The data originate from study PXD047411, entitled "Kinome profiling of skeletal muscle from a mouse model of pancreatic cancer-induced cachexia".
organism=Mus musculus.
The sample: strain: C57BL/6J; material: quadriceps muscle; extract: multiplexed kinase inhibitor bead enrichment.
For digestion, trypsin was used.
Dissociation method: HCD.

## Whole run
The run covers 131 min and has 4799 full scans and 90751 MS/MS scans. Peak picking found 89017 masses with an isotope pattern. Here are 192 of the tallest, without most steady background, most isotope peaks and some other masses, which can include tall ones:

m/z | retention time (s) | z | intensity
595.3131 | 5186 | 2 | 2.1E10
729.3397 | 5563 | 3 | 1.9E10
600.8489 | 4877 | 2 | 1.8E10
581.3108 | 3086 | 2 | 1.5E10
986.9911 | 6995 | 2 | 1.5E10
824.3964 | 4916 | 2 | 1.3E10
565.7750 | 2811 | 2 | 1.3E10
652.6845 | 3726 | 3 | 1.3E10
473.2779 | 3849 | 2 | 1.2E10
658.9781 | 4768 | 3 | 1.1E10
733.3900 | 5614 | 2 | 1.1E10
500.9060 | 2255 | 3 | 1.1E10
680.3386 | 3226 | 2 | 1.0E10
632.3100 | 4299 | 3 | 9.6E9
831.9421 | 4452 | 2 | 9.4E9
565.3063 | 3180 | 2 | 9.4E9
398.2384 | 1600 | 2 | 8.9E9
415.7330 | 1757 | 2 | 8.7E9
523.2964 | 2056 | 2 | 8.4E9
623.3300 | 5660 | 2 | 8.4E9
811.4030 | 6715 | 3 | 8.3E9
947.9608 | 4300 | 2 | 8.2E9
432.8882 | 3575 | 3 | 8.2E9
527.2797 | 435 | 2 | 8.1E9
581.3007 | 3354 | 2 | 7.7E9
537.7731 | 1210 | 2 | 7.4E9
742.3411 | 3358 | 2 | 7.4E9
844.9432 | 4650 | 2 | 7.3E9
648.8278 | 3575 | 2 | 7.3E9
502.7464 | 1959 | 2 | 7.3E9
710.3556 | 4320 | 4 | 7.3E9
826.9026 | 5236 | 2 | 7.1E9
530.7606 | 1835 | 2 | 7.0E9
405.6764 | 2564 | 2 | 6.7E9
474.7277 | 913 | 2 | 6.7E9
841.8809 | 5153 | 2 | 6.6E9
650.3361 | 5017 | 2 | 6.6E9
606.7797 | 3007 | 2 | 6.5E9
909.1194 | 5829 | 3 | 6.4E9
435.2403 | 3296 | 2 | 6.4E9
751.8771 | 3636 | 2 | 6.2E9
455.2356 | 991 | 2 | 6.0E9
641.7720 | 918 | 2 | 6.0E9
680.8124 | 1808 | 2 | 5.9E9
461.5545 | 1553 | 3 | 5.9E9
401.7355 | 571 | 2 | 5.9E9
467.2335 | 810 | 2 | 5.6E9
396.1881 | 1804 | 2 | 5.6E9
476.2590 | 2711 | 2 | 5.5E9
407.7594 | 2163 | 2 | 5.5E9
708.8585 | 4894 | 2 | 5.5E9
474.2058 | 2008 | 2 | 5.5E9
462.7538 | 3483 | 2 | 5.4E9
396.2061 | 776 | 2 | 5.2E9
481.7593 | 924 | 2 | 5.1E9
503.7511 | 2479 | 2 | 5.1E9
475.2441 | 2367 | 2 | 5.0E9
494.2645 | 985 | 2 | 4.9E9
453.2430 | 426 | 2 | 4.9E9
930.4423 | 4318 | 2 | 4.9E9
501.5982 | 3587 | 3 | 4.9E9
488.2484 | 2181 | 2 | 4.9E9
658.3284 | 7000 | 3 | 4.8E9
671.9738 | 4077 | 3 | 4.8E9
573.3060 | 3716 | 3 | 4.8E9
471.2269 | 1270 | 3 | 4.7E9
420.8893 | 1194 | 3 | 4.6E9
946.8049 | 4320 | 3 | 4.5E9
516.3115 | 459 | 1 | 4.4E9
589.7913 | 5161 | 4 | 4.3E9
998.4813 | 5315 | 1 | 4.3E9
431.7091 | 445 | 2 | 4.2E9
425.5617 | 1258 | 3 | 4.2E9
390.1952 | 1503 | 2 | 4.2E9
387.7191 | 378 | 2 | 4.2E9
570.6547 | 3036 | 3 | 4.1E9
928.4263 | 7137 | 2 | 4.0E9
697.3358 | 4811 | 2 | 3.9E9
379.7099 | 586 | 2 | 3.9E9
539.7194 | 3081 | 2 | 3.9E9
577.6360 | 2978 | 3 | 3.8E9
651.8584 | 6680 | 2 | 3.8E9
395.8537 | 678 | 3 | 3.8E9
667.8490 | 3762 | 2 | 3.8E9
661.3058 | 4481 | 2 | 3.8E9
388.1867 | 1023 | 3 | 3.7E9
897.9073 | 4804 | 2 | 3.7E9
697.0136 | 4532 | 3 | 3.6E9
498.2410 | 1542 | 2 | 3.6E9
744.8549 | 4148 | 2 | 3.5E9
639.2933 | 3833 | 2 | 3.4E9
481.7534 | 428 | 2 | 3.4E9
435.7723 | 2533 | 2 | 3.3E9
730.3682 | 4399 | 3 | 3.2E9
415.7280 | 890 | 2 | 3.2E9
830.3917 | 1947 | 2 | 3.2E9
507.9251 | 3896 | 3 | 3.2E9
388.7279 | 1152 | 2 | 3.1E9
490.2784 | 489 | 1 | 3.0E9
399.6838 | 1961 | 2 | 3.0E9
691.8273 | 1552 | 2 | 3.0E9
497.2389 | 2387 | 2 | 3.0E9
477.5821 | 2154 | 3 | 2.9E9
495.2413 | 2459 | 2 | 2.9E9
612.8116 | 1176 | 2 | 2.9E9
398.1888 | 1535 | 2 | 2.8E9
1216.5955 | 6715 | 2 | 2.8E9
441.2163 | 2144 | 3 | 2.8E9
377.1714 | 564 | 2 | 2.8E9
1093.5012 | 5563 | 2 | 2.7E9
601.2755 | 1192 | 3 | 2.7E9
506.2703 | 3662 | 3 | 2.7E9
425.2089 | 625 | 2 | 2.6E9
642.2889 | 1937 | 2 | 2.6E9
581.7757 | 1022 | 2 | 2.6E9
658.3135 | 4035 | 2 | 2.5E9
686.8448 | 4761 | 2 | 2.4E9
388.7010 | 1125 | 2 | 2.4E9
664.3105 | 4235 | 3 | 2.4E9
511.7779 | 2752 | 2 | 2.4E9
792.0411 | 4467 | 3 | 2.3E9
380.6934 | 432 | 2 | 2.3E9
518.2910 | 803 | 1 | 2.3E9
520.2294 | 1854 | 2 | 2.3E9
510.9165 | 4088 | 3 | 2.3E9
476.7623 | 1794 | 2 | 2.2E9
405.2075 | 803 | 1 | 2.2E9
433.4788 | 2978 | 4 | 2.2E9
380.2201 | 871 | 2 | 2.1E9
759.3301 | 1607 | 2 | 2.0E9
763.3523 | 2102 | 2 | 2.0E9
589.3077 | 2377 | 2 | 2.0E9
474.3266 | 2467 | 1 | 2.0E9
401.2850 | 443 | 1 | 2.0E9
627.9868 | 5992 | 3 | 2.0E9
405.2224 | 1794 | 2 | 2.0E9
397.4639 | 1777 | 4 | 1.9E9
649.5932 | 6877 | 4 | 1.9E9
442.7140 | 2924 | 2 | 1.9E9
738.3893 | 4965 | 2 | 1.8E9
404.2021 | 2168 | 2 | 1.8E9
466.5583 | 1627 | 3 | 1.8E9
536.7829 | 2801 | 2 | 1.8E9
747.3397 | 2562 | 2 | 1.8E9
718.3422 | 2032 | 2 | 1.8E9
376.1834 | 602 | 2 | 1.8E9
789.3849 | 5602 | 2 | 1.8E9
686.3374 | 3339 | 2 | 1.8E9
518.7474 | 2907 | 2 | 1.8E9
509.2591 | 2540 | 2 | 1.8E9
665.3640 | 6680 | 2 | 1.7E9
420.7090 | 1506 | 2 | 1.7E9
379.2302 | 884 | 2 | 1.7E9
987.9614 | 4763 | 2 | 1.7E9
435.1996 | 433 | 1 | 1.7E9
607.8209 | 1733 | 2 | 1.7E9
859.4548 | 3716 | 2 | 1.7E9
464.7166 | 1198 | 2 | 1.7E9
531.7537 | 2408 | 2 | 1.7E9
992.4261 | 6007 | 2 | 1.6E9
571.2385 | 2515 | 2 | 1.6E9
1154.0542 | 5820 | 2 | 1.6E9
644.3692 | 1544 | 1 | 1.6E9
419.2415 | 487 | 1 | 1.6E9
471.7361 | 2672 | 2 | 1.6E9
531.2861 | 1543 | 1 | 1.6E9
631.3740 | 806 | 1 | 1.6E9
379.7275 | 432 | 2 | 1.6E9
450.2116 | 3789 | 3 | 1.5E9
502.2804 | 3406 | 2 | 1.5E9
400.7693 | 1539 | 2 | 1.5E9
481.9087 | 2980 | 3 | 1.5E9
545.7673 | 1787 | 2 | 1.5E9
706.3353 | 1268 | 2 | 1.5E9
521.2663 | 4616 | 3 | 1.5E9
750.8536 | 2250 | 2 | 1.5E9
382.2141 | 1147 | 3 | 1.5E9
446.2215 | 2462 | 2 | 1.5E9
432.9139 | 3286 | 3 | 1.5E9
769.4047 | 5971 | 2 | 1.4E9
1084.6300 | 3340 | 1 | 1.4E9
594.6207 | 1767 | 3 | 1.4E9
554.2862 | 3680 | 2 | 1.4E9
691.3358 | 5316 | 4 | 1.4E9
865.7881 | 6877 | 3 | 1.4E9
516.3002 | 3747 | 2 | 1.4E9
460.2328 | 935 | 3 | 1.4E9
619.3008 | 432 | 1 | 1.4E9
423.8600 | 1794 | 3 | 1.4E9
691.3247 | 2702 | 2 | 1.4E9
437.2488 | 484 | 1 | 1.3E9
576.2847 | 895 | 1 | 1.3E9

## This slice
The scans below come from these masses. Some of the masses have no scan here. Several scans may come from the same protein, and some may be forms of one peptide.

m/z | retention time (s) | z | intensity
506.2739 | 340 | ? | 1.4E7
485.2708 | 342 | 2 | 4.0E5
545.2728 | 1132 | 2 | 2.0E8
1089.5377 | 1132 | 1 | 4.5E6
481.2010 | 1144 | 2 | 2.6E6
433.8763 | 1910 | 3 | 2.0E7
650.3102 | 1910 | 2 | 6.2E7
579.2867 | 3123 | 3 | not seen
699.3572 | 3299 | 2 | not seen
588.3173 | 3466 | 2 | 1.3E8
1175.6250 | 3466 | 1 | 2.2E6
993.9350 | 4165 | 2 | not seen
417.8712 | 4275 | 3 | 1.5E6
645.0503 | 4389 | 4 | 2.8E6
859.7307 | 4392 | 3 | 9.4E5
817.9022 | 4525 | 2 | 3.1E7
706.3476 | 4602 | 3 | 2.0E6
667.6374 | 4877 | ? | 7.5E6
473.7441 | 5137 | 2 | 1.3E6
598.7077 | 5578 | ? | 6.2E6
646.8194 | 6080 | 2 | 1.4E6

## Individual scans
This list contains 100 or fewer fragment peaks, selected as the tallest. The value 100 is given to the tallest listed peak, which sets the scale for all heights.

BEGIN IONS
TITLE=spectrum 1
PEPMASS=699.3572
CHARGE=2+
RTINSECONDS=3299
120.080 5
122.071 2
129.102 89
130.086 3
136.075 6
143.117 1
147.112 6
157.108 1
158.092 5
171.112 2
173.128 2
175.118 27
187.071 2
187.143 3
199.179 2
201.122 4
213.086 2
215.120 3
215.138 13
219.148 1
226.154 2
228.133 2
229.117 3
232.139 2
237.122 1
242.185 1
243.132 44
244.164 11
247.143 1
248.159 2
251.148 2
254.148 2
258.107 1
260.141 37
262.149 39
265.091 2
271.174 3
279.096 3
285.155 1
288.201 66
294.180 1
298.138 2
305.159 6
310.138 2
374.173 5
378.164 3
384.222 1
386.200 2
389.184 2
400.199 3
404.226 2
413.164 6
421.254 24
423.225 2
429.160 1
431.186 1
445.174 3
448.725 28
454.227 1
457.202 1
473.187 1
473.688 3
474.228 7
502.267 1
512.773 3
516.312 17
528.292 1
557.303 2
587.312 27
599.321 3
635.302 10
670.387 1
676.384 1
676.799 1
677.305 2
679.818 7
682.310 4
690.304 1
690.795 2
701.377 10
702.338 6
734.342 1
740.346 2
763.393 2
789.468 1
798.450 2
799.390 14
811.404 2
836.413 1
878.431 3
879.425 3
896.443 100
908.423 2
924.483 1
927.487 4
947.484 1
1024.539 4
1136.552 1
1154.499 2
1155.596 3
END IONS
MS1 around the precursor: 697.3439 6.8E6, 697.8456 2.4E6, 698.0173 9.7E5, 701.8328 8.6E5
Peak identities: 175.12 (y1) | 262.15 (y2) | 474.23 (y4) | 587.31 (y5) | 702.34 (y6) | 799.39 (y7) | 400.20 (y7^2) | 896.44 (y8) | 448.73 (y8^2) | 1024.54 (y9) | 512.77 (y9^2) | 243.13 (b2) | 374.17 (b3) | 502.27 (b4) | 599.32 (b5) | 811.40 (b7) | 924.48 (b8) | 1136.55 (b10) | 157.11 (y1-H2O) | 158.09 (y1-NH3) | 457.20 (y4-NH3) | 878.43 (y8-H2O) | 879.43 (y8-NH3) | 454.23 (b8-NH3^2) | 215.14 (a2) | 201.12 (internal-DI-CO) | 213.09 (internal-PD) | 226.15 (internal-KP) | 229.12 (internal-DI) | 260.14 (internal-MK) | 310.14 (internal-PPD) | 389.18 (internal-EMK) | 423.23 (internal-PPDI) | 635.30 (internal-PPDIPD)
Best match: LEMKPPDIPDSR
Probability correct: 0.99

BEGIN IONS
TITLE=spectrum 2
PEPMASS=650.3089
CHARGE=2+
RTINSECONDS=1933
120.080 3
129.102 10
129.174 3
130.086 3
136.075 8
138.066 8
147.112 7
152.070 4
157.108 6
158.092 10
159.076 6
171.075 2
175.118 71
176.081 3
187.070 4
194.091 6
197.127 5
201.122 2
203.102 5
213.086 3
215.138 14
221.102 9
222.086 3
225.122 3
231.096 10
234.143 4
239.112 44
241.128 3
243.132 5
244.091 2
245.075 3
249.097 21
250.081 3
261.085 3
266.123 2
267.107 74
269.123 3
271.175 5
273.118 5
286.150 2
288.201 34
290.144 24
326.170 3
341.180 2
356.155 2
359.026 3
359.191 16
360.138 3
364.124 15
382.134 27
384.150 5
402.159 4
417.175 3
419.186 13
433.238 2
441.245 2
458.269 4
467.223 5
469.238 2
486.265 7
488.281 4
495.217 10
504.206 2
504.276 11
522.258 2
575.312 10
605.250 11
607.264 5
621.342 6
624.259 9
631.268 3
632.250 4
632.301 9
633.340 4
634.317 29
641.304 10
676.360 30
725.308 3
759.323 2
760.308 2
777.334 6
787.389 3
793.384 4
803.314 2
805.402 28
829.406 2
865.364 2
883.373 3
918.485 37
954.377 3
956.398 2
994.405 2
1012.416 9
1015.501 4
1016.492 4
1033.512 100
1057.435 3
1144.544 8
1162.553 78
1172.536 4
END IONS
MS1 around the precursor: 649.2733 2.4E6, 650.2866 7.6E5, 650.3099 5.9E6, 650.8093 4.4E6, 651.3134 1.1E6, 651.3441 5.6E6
Peak identities: 175.12 (y1) | 288.20 (y2) | 488.28 (y4) | 575.31 (y5) | 676.36 (y6) | 805.40 (y7) | 918.49 (y8) | 1033.51 (y9) | 1162.55 (y10) | 267.11 (b2) | 382.13 (b3) | 495.22 (b4) | 624.26 (b5) | 725.31 (b6) | 883.37 (b8) | 1012.42 (b9) | 157.11 (y1-H2O) | 158.09 (y1-NH3) | 271.18 (y2-NH3) | 787.39 (y7-H2O) | 1015.50 (y9-H2O) | 1016.49 (y9-NH3) | 1144.54 (y10-H2O) | 249.10 (b2-H2O) | 364.12 (b3-H2O) | 865.36 (b8-H2O) | 994.41 (b9-H2O) | 239.11 (a2) | 467.22 (a4) | 641.30 (p-H2O^2) | 159.08 (internal-SA) | 203.10 (internal-ET-CO) | 213.09 (internal-ET-H2O) | 215.14 (internal-LE-CO) | 225.12 (internal-LE-H2O) | 231.10 (internal-ET) | 243.13 (internal-LE) | 245.08 (internal-ED)
Best match: HEDLETSAELR
Probability correct: 0.99

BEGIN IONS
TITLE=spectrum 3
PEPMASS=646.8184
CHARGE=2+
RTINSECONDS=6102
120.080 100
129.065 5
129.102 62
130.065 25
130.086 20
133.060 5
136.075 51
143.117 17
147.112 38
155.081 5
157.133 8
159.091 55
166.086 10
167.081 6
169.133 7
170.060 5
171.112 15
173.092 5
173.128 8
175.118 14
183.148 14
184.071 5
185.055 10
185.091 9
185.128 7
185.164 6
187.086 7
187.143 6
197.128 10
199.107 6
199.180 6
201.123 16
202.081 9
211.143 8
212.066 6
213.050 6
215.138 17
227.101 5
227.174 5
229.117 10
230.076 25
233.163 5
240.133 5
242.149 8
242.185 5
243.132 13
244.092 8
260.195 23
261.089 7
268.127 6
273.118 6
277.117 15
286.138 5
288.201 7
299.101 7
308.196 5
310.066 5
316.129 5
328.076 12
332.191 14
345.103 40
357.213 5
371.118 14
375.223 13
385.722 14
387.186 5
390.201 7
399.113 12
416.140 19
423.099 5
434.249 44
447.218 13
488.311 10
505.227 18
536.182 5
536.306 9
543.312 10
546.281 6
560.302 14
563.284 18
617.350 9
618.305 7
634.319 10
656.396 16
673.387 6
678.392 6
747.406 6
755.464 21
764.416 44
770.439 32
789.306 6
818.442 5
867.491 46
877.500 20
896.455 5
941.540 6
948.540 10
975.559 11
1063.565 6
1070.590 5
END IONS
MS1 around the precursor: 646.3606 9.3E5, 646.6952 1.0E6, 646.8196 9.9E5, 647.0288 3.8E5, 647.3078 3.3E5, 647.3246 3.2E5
Peak identities: 147.11 (y1) | 260.20 (y2) | 375.22 (y3) | 488.31 (y4) | 617.35 (y5) | 764.42 (y6) | 877.50 (y7) | 948.54 (y8) | 1063.57 (y9) | 230.08 (b2) | 345.10 (b3) | 416.14 (b4) | 129.10 (y1-H2O) | 130.09 (y1-NH3) | 242.19 (y2-H2O) | 357.21 (y3-H2O) | 212.07 (b2-H2O) | 213.05 (b2-NH3) | 328.08 (b3-NH3) | 399.11 (b4-NH3) | 202.08 (a2) | 390.20 (internal-IFE) | 505.23 (internal-FEID) | 120.08 (imm. F)
Best match: DNDAIFEIDIK
Probability correct: 0.99
Further peaks fit a co-eluting peptide: KDSVLLVWEPPIIDGGAK/3 at m/z 646.36, with 332.19 (y4) | 447.22 (y5) | 543.31 (b5) | 560.30 (y6) | 656.40 (b6) | 673.39 (y7) | 755.46 (b7) | 770.44 (y8) | 867.49 (y9) | 941.54 (b8) | 1070.59 (b9)

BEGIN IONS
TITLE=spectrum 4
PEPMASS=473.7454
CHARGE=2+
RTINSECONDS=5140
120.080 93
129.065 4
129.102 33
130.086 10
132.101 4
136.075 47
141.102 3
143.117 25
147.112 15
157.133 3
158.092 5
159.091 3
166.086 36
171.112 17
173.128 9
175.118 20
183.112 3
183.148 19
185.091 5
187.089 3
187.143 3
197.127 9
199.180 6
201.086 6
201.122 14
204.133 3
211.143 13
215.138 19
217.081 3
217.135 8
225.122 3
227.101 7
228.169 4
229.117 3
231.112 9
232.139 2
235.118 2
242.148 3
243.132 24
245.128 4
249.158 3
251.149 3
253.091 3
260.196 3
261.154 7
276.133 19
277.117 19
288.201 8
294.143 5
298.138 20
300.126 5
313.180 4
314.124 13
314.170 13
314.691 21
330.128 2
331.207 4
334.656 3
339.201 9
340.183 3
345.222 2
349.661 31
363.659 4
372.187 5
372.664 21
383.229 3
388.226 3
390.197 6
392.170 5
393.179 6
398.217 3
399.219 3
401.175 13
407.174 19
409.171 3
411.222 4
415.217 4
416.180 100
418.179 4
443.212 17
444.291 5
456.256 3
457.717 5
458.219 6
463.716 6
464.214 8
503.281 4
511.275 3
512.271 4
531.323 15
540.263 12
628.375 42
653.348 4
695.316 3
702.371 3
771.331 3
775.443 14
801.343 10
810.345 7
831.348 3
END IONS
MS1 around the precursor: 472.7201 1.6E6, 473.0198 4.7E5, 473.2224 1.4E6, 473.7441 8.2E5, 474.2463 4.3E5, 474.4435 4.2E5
Peak identities: 166.09 (y1) | 294.14 (y2) | 243.13 (b2) | 314.17 (b3) | 443.21 (b4) | 540.26 (b5) | 653.35 (b6) | 276.13 (y2-H2O) | 277.12 (y2-NH3) | 390.20 (y3-NH3) | 225.12 (b2-H2O) | 215.14 (a2) | 415.22 (a4) | 512.27 (a5) | 298.14 (internal-AEP) | 330.13 (internal-EAE) | 339.20 (internal-PIQ) | 340.18 (internal-EPI) | 411.22 (internal-AEPI) | 120.08 (imm. F)
Best match: IEAEPIQF
Probability correct: 0.98

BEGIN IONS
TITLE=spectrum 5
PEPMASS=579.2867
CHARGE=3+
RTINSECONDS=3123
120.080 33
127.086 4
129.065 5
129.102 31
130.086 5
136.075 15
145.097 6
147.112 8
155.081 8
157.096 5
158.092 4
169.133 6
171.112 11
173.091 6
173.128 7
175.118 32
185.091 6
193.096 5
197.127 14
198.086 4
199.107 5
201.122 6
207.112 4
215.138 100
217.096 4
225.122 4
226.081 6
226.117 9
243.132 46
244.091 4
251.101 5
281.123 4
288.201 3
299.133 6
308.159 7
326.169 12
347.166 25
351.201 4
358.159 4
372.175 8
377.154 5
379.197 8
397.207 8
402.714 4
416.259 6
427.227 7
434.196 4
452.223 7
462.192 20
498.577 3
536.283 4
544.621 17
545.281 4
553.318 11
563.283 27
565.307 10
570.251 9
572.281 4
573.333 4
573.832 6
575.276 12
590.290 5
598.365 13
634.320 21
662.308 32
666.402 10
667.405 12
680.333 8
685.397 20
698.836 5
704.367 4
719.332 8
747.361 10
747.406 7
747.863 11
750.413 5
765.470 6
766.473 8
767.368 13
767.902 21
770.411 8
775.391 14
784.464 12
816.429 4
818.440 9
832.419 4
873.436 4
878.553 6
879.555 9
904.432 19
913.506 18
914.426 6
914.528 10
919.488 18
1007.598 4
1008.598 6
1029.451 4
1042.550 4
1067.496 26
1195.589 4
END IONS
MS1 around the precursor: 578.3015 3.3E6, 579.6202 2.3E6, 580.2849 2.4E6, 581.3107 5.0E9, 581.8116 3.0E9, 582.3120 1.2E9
Peak identities: 175.12 (y1) | 347.17 (y3) | 462.19 (y4) | 575.28 (y5) | 662.31 (y6) | 775.39 (y7) | 904.43 (y8) | 1067.50 (y9) | 1195.59 (y10) | 698.84 (y12^2) | 747.36 (y13^2) | 498.58 (y13^3) | 243.13 (b2) | 832.42 (b7) | 158.09 (y1-NH3) | 379.20 (y7-H2O^2) | 225.12 (b2-H2O) | 572.28 (b10-H2O^2) | 215.14 (a2) | 281.12 (internal-PSN-H2O) | 299.13 (internal-PSN) | 427.23 (internal-PSNK) | 590.29 (internal-PSNKY) | 719.33 (internal-PSNKYE) | 136.08 (imm. Y) | 747.86 (y13^2 M+1)
Best match: LEPSNKYEISIDGDR
Probability correct: 0.99

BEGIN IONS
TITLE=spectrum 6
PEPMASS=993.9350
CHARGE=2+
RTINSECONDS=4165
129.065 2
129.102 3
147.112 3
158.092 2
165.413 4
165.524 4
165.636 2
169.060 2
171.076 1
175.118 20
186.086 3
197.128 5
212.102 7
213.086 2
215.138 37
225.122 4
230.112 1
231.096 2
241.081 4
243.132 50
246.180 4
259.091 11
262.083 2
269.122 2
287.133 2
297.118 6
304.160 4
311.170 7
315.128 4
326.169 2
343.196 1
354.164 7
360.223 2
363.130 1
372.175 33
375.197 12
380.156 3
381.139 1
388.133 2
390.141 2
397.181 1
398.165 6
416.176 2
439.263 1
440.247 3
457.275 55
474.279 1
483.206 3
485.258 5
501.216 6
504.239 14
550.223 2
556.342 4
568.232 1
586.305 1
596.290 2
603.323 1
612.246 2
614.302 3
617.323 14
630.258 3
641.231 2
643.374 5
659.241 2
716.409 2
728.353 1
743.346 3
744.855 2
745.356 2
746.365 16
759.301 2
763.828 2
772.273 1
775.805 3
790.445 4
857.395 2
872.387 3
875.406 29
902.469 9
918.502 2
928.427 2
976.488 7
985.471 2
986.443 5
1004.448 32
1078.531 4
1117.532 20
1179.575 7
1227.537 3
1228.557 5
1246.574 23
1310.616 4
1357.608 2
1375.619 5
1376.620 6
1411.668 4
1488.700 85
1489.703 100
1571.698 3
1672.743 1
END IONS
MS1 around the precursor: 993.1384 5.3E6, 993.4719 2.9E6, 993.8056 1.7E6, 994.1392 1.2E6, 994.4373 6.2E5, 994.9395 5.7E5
Peak identities: 147.11 (y1) | 246.18 (y2) | 360.22 (y3) | 457.28 (y4) | 556.34 (y5) | 643.37 (y6) | 790.45 (y7) | 918.50 (y8) | 1078.53 (y9) | 1179.58 (y10) | 1310.62 (y11) | 1411.67 (y12) | 1571.70 (y13) | 1672.74 (y14) | 315.13 (b3) | 416.18 (b4) | 129.10 (y1-H2O) | 343.20 (y3-NH3) | 439.26 (y4-H2O) | 440.25 (y4-NH3) | 169.06 (b2-H2O) | 297.12 (b3-H2O) | 398.17 (b4-H2O) | 659.24 (b6-H2O) | 287.13 (a3)
Best match: EGQTC[Carbamidomethyl]TMTC[Carbamidomethyl]QFSVPNVK
Probability correct: 0.99

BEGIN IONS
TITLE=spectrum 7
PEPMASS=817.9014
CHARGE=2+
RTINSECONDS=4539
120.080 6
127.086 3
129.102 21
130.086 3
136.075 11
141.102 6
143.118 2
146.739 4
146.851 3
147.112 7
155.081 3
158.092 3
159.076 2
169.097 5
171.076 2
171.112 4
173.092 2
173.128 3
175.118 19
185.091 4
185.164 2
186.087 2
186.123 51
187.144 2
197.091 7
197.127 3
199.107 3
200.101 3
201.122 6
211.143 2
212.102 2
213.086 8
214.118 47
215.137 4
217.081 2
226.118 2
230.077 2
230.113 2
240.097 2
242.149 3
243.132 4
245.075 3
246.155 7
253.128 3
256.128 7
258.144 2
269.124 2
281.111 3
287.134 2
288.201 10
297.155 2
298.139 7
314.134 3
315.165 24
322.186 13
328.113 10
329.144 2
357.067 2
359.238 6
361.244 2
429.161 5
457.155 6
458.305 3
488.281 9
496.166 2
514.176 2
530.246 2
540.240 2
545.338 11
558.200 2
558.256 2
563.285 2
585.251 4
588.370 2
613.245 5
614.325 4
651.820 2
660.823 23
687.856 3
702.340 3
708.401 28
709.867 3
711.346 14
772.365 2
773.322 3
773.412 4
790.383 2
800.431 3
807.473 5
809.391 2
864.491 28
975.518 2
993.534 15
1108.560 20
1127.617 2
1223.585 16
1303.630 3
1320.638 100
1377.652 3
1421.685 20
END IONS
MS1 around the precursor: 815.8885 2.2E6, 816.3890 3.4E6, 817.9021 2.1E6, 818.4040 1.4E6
Peak identities: 175.12 (y1) | 246.16 (y2) | 359.24 (y3) | 458.31 (y4) | 545.34 (y5) | 708.40 (y6) | 807.47 (y7) | 864.49 (y8) | 993.53 (y9) | 1108.56 (y10) | 1223.59 (y11) | 1320.64 (y12) | 660.82 (y12^2) | 1421.69 (y13) | 711.35 (y13^2) | 214.12 (b2) | 315.17 (b3) | 158.09 (y1-NH3) | 975.52 (y9-H2O) | 651.82 (y12-H2O^2) | 702.34 (y13-H2O^2) | 197.09 (b2-NH3) | 297.16 (b3-H2O) | 298.14 (b3-NH3) | 186.12 (a2) | 809.39 (p-NH3^2) | 171.11 (internal-TP-CO) | 173.13 (internal-VT-CO) | 185.09 (internal-PD-CO) | 199.11 (internal-TP) | 201.12 (internal-VT) | 213.09 (internal-PD) | 217.08 (internal-DE-CO) | 245.08 (internal-DE) | 314.13 (internal-TPD) | 328.11 (internal-PDD) | 429.16 (internal-TPDD) | 457.16 (internal-PDDE) | 514.18 (internal-PDDEG) | 613.25 (internal-PDDEGV) | 136.08 (imm. Y)
Best match: NVTPDDEGVYSVIAR
Probability correct: 0.99

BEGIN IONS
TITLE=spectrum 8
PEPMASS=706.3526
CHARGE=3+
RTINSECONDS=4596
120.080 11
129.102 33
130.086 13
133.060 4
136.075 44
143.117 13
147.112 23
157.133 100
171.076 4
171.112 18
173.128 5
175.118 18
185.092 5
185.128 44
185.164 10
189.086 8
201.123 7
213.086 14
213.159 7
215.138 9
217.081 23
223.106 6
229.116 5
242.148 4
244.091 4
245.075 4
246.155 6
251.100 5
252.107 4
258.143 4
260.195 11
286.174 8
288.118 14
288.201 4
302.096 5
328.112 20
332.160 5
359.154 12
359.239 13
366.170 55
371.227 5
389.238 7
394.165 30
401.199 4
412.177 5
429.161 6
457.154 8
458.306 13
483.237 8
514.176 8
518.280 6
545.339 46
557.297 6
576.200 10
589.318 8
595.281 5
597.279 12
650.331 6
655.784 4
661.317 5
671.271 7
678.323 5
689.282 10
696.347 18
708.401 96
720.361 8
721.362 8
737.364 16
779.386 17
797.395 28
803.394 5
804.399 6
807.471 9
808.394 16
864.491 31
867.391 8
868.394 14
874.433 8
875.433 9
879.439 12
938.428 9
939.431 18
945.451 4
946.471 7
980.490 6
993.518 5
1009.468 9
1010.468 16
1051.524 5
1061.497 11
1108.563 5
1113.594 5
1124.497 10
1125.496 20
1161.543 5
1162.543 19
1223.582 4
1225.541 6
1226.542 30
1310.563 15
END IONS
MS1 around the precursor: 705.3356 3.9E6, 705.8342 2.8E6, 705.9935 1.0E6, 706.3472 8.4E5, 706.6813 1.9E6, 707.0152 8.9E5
Compared with scan 7, this peptide measures about 482.25 Da heavier. The peaks in common include scan 7's y3, y4, y5, y6, y7, y8, y10 and y11. Moved by the same mass: that scan's b3 to 797.40 (b7 here).
Peak identities: 175.12 (y1) | 246.16 (y2) | 359.24 (y3) | 458.31 (y4) | 545.34 (y5) | 708.40 (y6) | 807.47 (y7) | 864.49 (y8) | 1108.56 (y10) | 1223.58 (y11) | 483.24 (b4) | 597.28 (b5) | 696.35 (b6) | 797.40 (b7) | 1009.47 (b9) | 1124.50 (b10) | 1310.56 (b12) | 655.78 (b12^2) | 779.39 (b7-H2O) | 302.10 (internal-DEG) | 328.11 (internal-PDD) | 371.23 (internal-SVIA) | 429.16 (internal-TPDD) | 457.15 (internal-PDDE) | 514.18 (internal-PDDEG) | 136.08 (imm. Y)
Best match: MTIHNVTPDDEGVYSVIAR
Probability correct: 0.90

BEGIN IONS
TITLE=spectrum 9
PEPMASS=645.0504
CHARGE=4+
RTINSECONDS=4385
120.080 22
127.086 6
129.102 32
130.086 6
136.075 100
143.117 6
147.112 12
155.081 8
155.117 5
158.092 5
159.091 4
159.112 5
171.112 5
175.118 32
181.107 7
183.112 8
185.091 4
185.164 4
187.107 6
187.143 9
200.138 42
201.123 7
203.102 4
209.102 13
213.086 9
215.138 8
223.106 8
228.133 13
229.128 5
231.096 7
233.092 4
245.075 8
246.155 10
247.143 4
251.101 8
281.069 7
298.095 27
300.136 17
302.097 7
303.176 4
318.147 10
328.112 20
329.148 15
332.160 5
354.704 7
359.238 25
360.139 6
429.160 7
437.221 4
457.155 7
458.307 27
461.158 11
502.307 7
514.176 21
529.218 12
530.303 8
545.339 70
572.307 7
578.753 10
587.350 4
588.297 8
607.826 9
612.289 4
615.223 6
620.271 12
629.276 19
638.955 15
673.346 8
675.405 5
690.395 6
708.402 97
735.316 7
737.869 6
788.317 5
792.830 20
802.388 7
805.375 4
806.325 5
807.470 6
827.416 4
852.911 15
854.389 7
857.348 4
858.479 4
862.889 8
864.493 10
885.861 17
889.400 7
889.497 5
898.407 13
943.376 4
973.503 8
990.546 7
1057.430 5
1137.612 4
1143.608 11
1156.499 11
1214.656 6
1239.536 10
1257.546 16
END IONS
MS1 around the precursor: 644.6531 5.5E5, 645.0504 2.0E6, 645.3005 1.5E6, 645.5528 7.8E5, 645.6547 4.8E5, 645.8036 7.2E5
Relative to scan 8, this peptide measures about 460.14 Da heavier. Shared peaks include scan 8's y1, y2, y3, y4, y5, y6, y7 and y8. Shifted by that mass, divided by the ion's charge: that scan's b5 to 1057.43 (b8 here), b6 to 1156.50 (b9 here), b7 to 1257.55 (b10 here), b12^2 to 885.86 (b15^2 here).
Peak identities: 175.12 (y1) | 246.16 (y2) | 359.24 (y3) | 458.31 (y4) | 545.34 (y5) | 708.40 (y6) | 354.70 (y6^2) | 807.47 (y7) | 864.49 (y8) | 298.10 (b2) | 461.16 (b3) | 806.33 (b6) | 1057.43 (b8) | 529.22 (b8^2) | 1156.50 (b9) | 578.75 (b9^2) | 1257.55 (b10) | 629.28 (b10^2) | 735.32 (b12^2) | 792.83 (b13^2) | 857.35 (b14^2) | 885.86 (b15^2) | 158.09 (y1-NH3) | 229.13 (y2-NH3) | 690.40 (y6-H2O) | 788.32 (b6-H2O) | 1239.54 (b10-H2O) | 620.27 (b10-H2O^2) | 159.11 (internal-SV-CO) | 183.11 (internal-VT-H2O) | 185.09 (internal-PD-CO) | 187.11 (internal-SV) | 187.14 (internal-TI-CO) | 201.12 (internal-VT) | 213.09 (internal-PD) | 215.14 (internal-TI) | 223.11 (internal-YS-CO) | 233.09 (internal-YS-H2O) | 245.08 (internal-DE) | 251.10 (internal-YS) | 302.10 (internal-DEG) | 328.11 (internal-PDD) | 429.16 (internal-TPDD) | 457.16 (internal-PDDE) | 514.18 (internal-PDDEG) | 136.08 (imm. Y)
Best match: C[Carbamidomethyl]HYMTIHNVTPDDEGVYSVIAR
Probability correct: 0.99

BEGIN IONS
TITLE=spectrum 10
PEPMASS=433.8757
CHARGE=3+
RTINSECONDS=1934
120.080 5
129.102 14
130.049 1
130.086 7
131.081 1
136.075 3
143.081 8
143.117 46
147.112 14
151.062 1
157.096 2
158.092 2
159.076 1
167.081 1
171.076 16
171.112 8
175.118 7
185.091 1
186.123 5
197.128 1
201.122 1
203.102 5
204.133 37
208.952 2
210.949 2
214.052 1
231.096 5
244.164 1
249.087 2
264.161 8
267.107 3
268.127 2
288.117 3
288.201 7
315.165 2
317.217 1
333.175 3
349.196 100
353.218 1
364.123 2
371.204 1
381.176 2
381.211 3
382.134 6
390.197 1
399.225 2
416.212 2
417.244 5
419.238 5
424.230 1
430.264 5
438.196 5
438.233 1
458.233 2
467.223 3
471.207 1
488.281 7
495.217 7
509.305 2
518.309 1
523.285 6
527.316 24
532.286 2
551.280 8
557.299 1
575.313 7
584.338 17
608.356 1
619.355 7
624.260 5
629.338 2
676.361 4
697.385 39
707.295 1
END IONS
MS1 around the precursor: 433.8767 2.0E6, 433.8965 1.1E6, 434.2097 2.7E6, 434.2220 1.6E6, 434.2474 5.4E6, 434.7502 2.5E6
The same neutral mass as scan 2, at another charge and at about the same time. Recurring here: that scan's b3, b4, b5, y1, y2, y4, y5 and y6.
Peak identities: 175.12 (y1) | 288.20 (y2) | 417.24 (y3) | 488.28 (y4) | 575.31 (y5) | 676.36 (y6) | 267.11 (b2) | 382.13 (b3) | 495.22 (b4) | 624.26 (b5) | 158.09 (y1-NH3) | 557.30 (y5-H2O) | 364.12 (b3-H2O) | 707.30 (b6-H2O) | 467.22 (a4)
Best match: HEDLETSAELR
Probability correct: 0.90

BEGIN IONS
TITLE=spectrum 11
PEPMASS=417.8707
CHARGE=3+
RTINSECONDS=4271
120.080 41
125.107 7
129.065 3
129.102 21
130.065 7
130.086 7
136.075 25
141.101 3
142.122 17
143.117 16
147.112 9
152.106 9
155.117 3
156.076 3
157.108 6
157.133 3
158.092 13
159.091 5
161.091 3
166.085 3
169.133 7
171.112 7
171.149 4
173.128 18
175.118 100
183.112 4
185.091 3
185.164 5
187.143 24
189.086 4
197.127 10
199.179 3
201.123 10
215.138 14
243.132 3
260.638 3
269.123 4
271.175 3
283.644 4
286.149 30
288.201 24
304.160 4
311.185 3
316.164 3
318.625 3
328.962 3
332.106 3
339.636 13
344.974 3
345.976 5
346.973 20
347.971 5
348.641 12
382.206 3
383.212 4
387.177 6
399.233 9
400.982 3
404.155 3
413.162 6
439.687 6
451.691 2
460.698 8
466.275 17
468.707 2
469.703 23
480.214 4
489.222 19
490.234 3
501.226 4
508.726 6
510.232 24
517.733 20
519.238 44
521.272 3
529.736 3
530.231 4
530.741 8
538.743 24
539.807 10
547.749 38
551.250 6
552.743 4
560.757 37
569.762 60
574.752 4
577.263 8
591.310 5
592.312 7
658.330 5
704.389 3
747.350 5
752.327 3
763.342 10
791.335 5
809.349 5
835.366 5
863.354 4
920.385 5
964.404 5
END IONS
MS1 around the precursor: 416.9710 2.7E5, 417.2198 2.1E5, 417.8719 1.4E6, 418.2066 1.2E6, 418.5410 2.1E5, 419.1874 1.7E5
Peak identities: 175.12 (y1) | 304.16 (y2) | 490.23 (y3) | 658.33 (y5) | 413.16 (y6^2) | 469.70 (y7^2) | 519.24 (y8^2) | 569.76 (y9^2) | 215.14 (b2) | 157.11 (y1-H2O) | 158.09 (y1-NH3) | 286.15 (y2-H2O) | 404.16 (y6-H2O^2) | 920.39 (y7-H2O) | 460.70 (y7-H2O^2) | 510.23 (y8-H2O^2) | 560.76 (y9-H2O^2) | 197.13 (b2-H2O) | 187.14 (a2) | 159.09 (imm. W)
Best match: LTVIEPAWER + a calcium ion in place of two protons (+37.947 Da) (site open)
Probability correct: 0.90

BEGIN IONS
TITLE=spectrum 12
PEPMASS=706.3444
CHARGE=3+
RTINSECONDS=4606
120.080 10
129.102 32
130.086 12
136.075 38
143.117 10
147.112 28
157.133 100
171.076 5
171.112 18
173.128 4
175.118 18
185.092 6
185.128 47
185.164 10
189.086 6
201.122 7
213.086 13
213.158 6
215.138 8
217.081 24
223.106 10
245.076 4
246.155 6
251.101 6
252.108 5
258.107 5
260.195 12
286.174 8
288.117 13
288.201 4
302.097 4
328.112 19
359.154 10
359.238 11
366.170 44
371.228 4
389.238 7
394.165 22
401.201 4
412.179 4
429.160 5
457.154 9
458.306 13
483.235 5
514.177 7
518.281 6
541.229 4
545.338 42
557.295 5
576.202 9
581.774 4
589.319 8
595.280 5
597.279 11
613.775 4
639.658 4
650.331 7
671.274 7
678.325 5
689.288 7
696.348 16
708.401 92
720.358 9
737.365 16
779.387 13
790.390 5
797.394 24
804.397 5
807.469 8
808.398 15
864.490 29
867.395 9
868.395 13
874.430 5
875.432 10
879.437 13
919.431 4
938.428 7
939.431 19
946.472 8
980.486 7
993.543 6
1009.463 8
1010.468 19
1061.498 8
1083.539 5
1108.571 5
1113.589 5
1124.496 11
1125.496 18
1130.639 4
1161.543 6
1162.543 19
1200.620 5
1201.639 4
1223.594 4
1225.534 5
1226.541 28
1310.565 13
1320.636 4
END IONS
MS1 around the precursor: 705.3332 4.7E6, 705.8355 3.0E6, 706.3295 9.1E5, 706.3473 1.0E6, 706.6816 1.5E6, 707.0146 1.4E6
The same precursor as scan 8 and at about the same time. Recurring here: scan 8's y2, y3, y4, y5, y6, y7, y8 and y11.
Peak identities: 175.12 (y1) | 246.16 (y2) | 359.24 (y3) | 458.31 (y4) | 545.34 (y5) | 708.40 (y6) | 807.47 (y7) | 864.49 (y8) | 1223.59 (y11) | 1320.64 (y12) | 483.24 (b4) | 597.28 (b5) | 696.35 (b6) | 797.39 (b7) | 1124.50 (b10) | 1310.57 (b12) | 779.39 (b7-H2O) | 302.10 (internal-DEG) | 328.11 (internal-PDD) | 371.23 (internal-SVIA) | 429.16 (internal-TPDD) | 457.15 (internal-PDDE) | 514.18 (internal-PDDEG) | 136.08 (imm. Y)
Best match: MTIHNVTPDDEGVYSVIAR
Probability correct: 0.99

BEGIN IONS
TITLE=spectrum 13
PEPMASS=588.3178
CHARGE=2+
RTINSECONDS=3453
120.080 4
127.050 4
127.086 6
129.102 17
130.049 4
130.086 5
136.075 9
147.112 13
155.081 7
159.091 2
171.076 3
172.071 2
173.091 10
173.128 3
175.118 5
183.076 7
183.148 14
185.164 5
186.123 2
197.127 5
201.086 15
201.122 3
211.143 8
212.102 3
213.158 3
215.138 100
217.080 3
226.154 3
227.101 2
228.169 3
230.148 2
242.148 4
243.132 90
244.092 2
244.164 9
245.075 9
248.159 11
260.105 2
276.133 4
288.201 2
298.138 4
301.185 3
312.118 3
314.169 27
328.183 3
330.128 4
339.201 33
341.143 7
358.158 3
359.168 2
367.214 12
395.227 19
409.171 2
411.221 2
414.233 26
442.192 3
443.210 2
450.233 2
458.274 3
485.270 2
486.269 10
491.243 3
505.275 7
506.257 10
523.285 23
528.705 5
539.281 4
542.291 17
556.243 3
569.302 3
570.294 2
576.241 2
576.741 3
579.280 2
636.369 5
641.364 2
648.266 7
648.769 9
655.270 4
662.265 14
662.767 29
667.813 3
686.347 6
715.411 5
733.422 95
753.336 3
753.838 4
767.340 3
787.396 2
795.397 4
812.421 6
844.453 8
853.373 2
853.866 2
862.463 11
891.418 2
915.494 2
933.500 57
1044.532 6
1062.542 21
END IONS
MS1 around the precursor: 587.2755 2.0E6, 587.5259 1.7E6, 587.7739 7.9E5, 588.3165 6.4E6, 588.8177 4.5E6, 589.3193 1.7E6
Relative to scan 4, this peptide measures about 229.14 Da heavier. The peaks in common include scan 4's b2, b3 and b4. Shifted by that mass: scan 4's y1 to 395.23 (y3 here), y2 to 523.29 (y4 here).
Peak identities: 147.11 (y1) | 248.16 (y2) | 395.23 (y3) | 523.29 (y4) | 636.37 (y5) | 733.42 (y6) | 367.21 (y6^2) | 862.46 (y7) | 933.50 (y8) | 1062.54 (y9) | 243.13 (b2) | 314.17 (b3) | 443.21 (b4) | 129.10 (y1-H2O) | 130.09 (y1-NH3) | 230.15 (y2-H2O) | 505.28 (y4-H2O) | 506.26 (y4-NH3) | 715.41 (y6-H2O) | 844.45 (y7-H2O) | 915.49 (y8-H2O) | 1044.53 (y9-H2O) | 215.14 (a2) | 173.09 (internal-EA-CO) | 183.08 (internal-EA-H2O) | 183.15 (internal-PI-CO) | 201.09 (internal-EA) | 211.14 (internal-PI) | 227.10 (internal-EP) | 242.15 (internal-IQ) | 276.13 (internal-QF) | 298.14 (internal-AEP) | 312.12 (internal-EAE-H2O) | 330.13 (internal-EAE) | 339.20 (internal-PIQ) | 411.22 (internal-AEPI) | 486.27 (internal-PIQF) | 120.08 (imm. F)
Best match: IEAEPIQFTK
Probability correct: 0.99

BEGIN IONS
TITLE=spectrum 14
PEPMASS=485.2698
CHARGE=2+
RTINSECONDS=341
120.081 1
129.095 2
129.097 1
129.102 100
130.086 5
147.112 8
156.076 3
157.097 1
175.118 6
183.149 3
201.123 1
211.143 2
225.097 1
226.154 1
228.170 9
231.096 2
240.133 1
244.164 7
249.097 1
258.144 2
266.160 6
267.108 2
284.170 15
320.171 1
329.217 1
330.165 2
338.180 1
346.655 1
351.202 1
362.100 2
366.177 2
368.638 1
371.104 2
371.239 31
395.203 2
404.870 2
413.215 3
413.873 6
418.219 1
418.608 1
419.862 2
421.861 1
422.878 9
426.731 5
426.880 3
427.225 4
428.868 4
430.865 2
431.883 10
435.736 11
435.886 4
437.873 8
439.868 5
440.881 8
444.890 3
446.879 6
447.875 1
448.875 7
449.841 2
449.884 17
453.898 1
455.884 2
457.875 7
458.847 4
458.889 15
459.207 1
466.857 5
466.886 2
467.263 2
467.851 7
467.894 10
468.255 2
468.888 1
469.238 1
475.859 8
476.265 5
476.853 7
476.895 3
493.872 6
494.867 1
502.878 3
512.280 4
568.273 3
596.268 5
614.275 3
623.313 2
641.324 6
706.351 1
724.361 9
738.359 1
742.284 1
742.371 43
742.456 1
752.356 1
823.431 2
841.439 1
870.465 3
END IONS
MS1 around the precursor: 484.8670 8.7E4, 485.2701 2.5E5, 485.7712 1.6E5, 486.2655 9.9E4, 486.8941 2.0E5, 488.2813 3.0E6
Peak identities: 147.11 (y1) | 284.17 (y2) | 413.22 (y3) | 512.28 (y4) | 641.32 (y5) | 742.37 (y6) | 870.47 (y7) | 435.74 (y7^2) | 228.17 (b2) | 329.22 (b3) | 823.43 (b7) | 129.10 (y1-H2O) | 130.09 (y1-NH3) | 266.16 (y2-H2O) | 395.20 (y3-H2O) | 623.31 (y5-H2O) | 724.36 (y6-H2O) | 426.73 (y7-H2O^2) | 427.23 (y7-NH3^2) | 211.14 (b2-NH3) | 476.27 (p-H2O^2) | 330.17 (internal-TEV) | 366.18 (internal-VEH) | 459.21 (internal-TEVE)
Best match: VKTEVEHK
Probability correct: 0.99

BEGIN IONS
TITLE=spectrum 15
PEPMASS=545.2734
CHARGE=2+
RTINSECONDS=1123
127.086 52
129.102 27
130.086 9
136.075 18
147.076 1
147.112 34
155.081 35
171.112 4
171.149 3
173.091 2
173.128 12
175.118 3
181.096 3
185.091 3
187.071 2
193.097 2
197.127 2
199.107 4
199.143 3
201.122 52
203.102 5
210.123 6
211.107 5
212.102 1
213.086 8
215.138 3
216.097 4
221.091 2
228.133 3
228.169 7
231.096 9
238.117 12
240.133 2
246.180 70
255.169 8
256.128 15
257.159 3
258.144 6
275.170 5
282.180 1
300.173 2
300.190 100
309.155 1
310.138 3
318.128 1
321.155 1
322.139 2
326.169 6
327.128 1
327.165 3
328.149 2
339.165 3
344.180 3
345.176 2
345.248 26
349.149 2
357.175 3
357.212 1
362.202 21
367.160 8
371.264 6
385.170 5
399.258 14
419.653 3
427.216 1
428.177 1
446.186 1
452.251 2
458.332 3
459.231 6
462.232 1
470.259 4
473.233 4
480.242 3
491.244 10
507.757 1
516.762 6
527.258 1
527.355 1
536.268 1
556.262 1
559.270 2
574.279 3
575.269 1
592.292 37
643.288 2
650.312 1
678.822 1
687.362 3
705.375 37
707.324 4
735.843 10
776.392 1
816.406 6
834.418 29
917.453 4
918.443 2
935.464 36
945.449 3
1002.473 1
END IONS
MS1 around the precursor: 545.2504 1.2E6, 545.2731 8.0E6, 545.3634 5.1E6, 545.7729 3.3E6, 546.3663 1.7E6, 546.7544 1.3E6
Peak identities: 147.11 (y1) | 275.17 (y2) | 362.20 (y3) | 491.24 (y4) | 592.29 (y5) | 705.38 (y6) | 834.42 (y7) | 935.46 (y8) | 516.76 (y9^2) | 155.08 (b2) | 256.13 (b3) | 385.17 (b4) | 129.10 (y1-H2O) | 130.09 (y1-NH3) | 257.16 (y2-H2O) | 258.14 (y2-NH3) | 345.18 (y3-NH3) | 473.23 (y4-H2O) | 574.28 (y5-H2O) | 575.27 (y5-NH3) | 687.36 (y6-H2O) | 816.41 (y7-H2O) | 917.45 (y8-H2O) | 918.44 (y8-NH3) | 459.23 (y8-H2O^2) | 507.76 (y9-H2O^2) | 238.12 (b3-H2O) | 367.16 (b4-H2O) | 480.24 (b5-H2O) | 127.09 (a2) | 228.13 (a3) | 357.18 (a4) | 536.27 (p-H2O^2) | 171.11 (internal-PT-CO) | 181.10 (internal-PT-H2O) | 197.13 (internal-LT-H2O) | 199.11 (internal-PT) | 203.10 (internal-TE-CO) | 213.09 (internal-TE-H2O) | 215.14 (internal-LT) | 216.10 (internal-SQ) | 231.10 (internal-TE) | 310.14 (internal-PTE-H2O) | 318.13 (internal-TES) | 326.17 (internal-TEL-H2O) | 328.15 (internal-PTE) | 344.18 (internal-TEL) | 446.19 (internal-TESQ)
Best match: GPTELTESQK
Probability correct: 0.99

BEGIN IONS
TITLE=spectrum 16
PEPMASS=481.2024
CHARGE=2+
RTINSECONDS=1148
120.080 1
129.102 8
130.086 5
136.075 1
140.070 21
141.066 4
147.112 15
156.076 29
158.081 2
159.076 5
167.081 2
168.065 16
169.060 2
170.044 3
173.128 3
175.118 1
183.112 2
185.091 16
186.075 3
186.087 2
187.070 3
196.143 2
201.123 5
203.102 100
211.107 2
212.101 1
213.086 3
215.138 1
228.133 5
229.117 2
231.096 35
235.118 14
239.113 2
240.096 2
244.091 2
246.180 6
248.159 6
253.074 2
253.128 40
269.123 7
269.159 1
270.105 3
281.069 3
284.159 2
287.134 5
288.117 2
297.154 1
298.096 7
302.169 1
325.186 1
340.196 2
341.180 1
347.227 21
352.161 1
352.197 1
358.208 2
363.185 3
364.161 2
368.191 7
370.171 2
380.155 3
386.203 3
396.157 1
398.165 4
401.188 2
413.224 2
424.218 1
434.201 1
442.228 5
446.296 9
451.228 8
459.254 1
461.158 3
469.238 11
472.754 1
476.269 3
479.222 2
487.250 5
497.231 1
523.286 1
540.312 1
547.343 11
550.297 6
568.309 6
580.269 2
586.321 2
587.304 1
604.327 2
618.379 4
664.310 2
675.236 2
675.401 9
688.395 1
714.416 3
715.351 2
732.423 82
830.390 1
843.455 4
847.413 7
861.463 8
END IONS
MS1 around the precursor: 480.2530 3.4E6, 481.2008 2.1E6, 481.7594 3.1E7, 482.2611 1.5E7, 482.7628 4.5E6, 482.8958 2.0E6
Peak identities: 156.08 (y1) | 269.16 (y2) | 664.31 (y5) | 401.19 (y6^2) | 298.10 (b2) | 461.16 (b3) | 352.20 (y3-H2O) | 675.24 (b5-H2O) | 136.08 (imm. Y)
Best match: C[Carbamidomethyl]HYMTIH
Probability correct: 0.35

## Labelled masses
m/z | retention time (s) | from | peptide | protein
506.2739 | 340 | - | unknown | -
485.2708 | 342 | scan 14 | VKTEVEHK | Ttn
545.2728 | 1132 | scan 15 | GPTELTESQK | Ttn
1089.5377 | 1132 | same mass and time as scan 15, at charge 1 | GPTELTESQK | Ttn
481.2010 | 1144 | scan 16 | C[Carbamidomethyl]HYMTIH (only a guess) | Ttn, if the peptide is right
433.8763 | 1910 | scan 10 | HEDLETSAELR | Ttn
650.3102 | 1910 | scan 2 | HEDLETSAELR | Ttn
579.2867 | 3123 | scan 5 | LEPSNKYEISIDGDR | Ttn
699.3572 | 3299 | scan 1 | LEMKPPDIPDSR | Ttn
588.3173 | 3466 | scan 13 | IEAEPIQFTK | Ttn
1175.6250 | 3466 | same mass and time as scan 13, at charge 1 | IEAEPIQFTK | Ttn
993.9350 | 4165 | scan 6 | EGQTC[Carbamidomethyl]TMTC[Carbamidomethyl]QFSVPNVK | Ttn
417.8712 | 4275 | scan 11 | LTVIEPAWER and a calcium ion in place of two protons (+37.947 Da), position not fixed by the fragments | Ttn
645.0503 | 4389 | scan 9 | C[Carbamidomethyl]HYMTIHNVTPDDEGVYSVIAR | Ttn
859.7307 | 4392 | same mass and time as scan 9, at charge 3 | C[Carbamidomethyl]HYMTIHNVTPDDEGVYSVIAR | Ttn
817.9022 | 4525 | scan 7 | NVTPDDEGVYSVIAR | Ttn
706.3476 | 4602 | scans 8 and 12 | MTIHNVTPDDEGVYSVIAR | Ttn
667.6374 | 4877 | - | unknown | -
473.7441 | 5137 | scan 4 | IEAEPIQF | Ttn
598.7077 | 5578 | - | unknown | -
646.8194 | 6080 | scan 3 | DNDAIFEIDIK | Ttn

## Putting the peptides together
- Scans 1, 2, 3, 4, 5, 6, 7, 8, 9, 10, 11, 12, 13, 14 and 15: 13 peptides of Titin (Ttn, A2ASS6). These scans cover residues 9558-9568, 9585-9599, 9628-9637, 9646-9662, 9678-9685, 9706-9726, 9757-9766, 9775-9796 and 9818-9829 of its 35213 residues. Scan 16 may belong here too.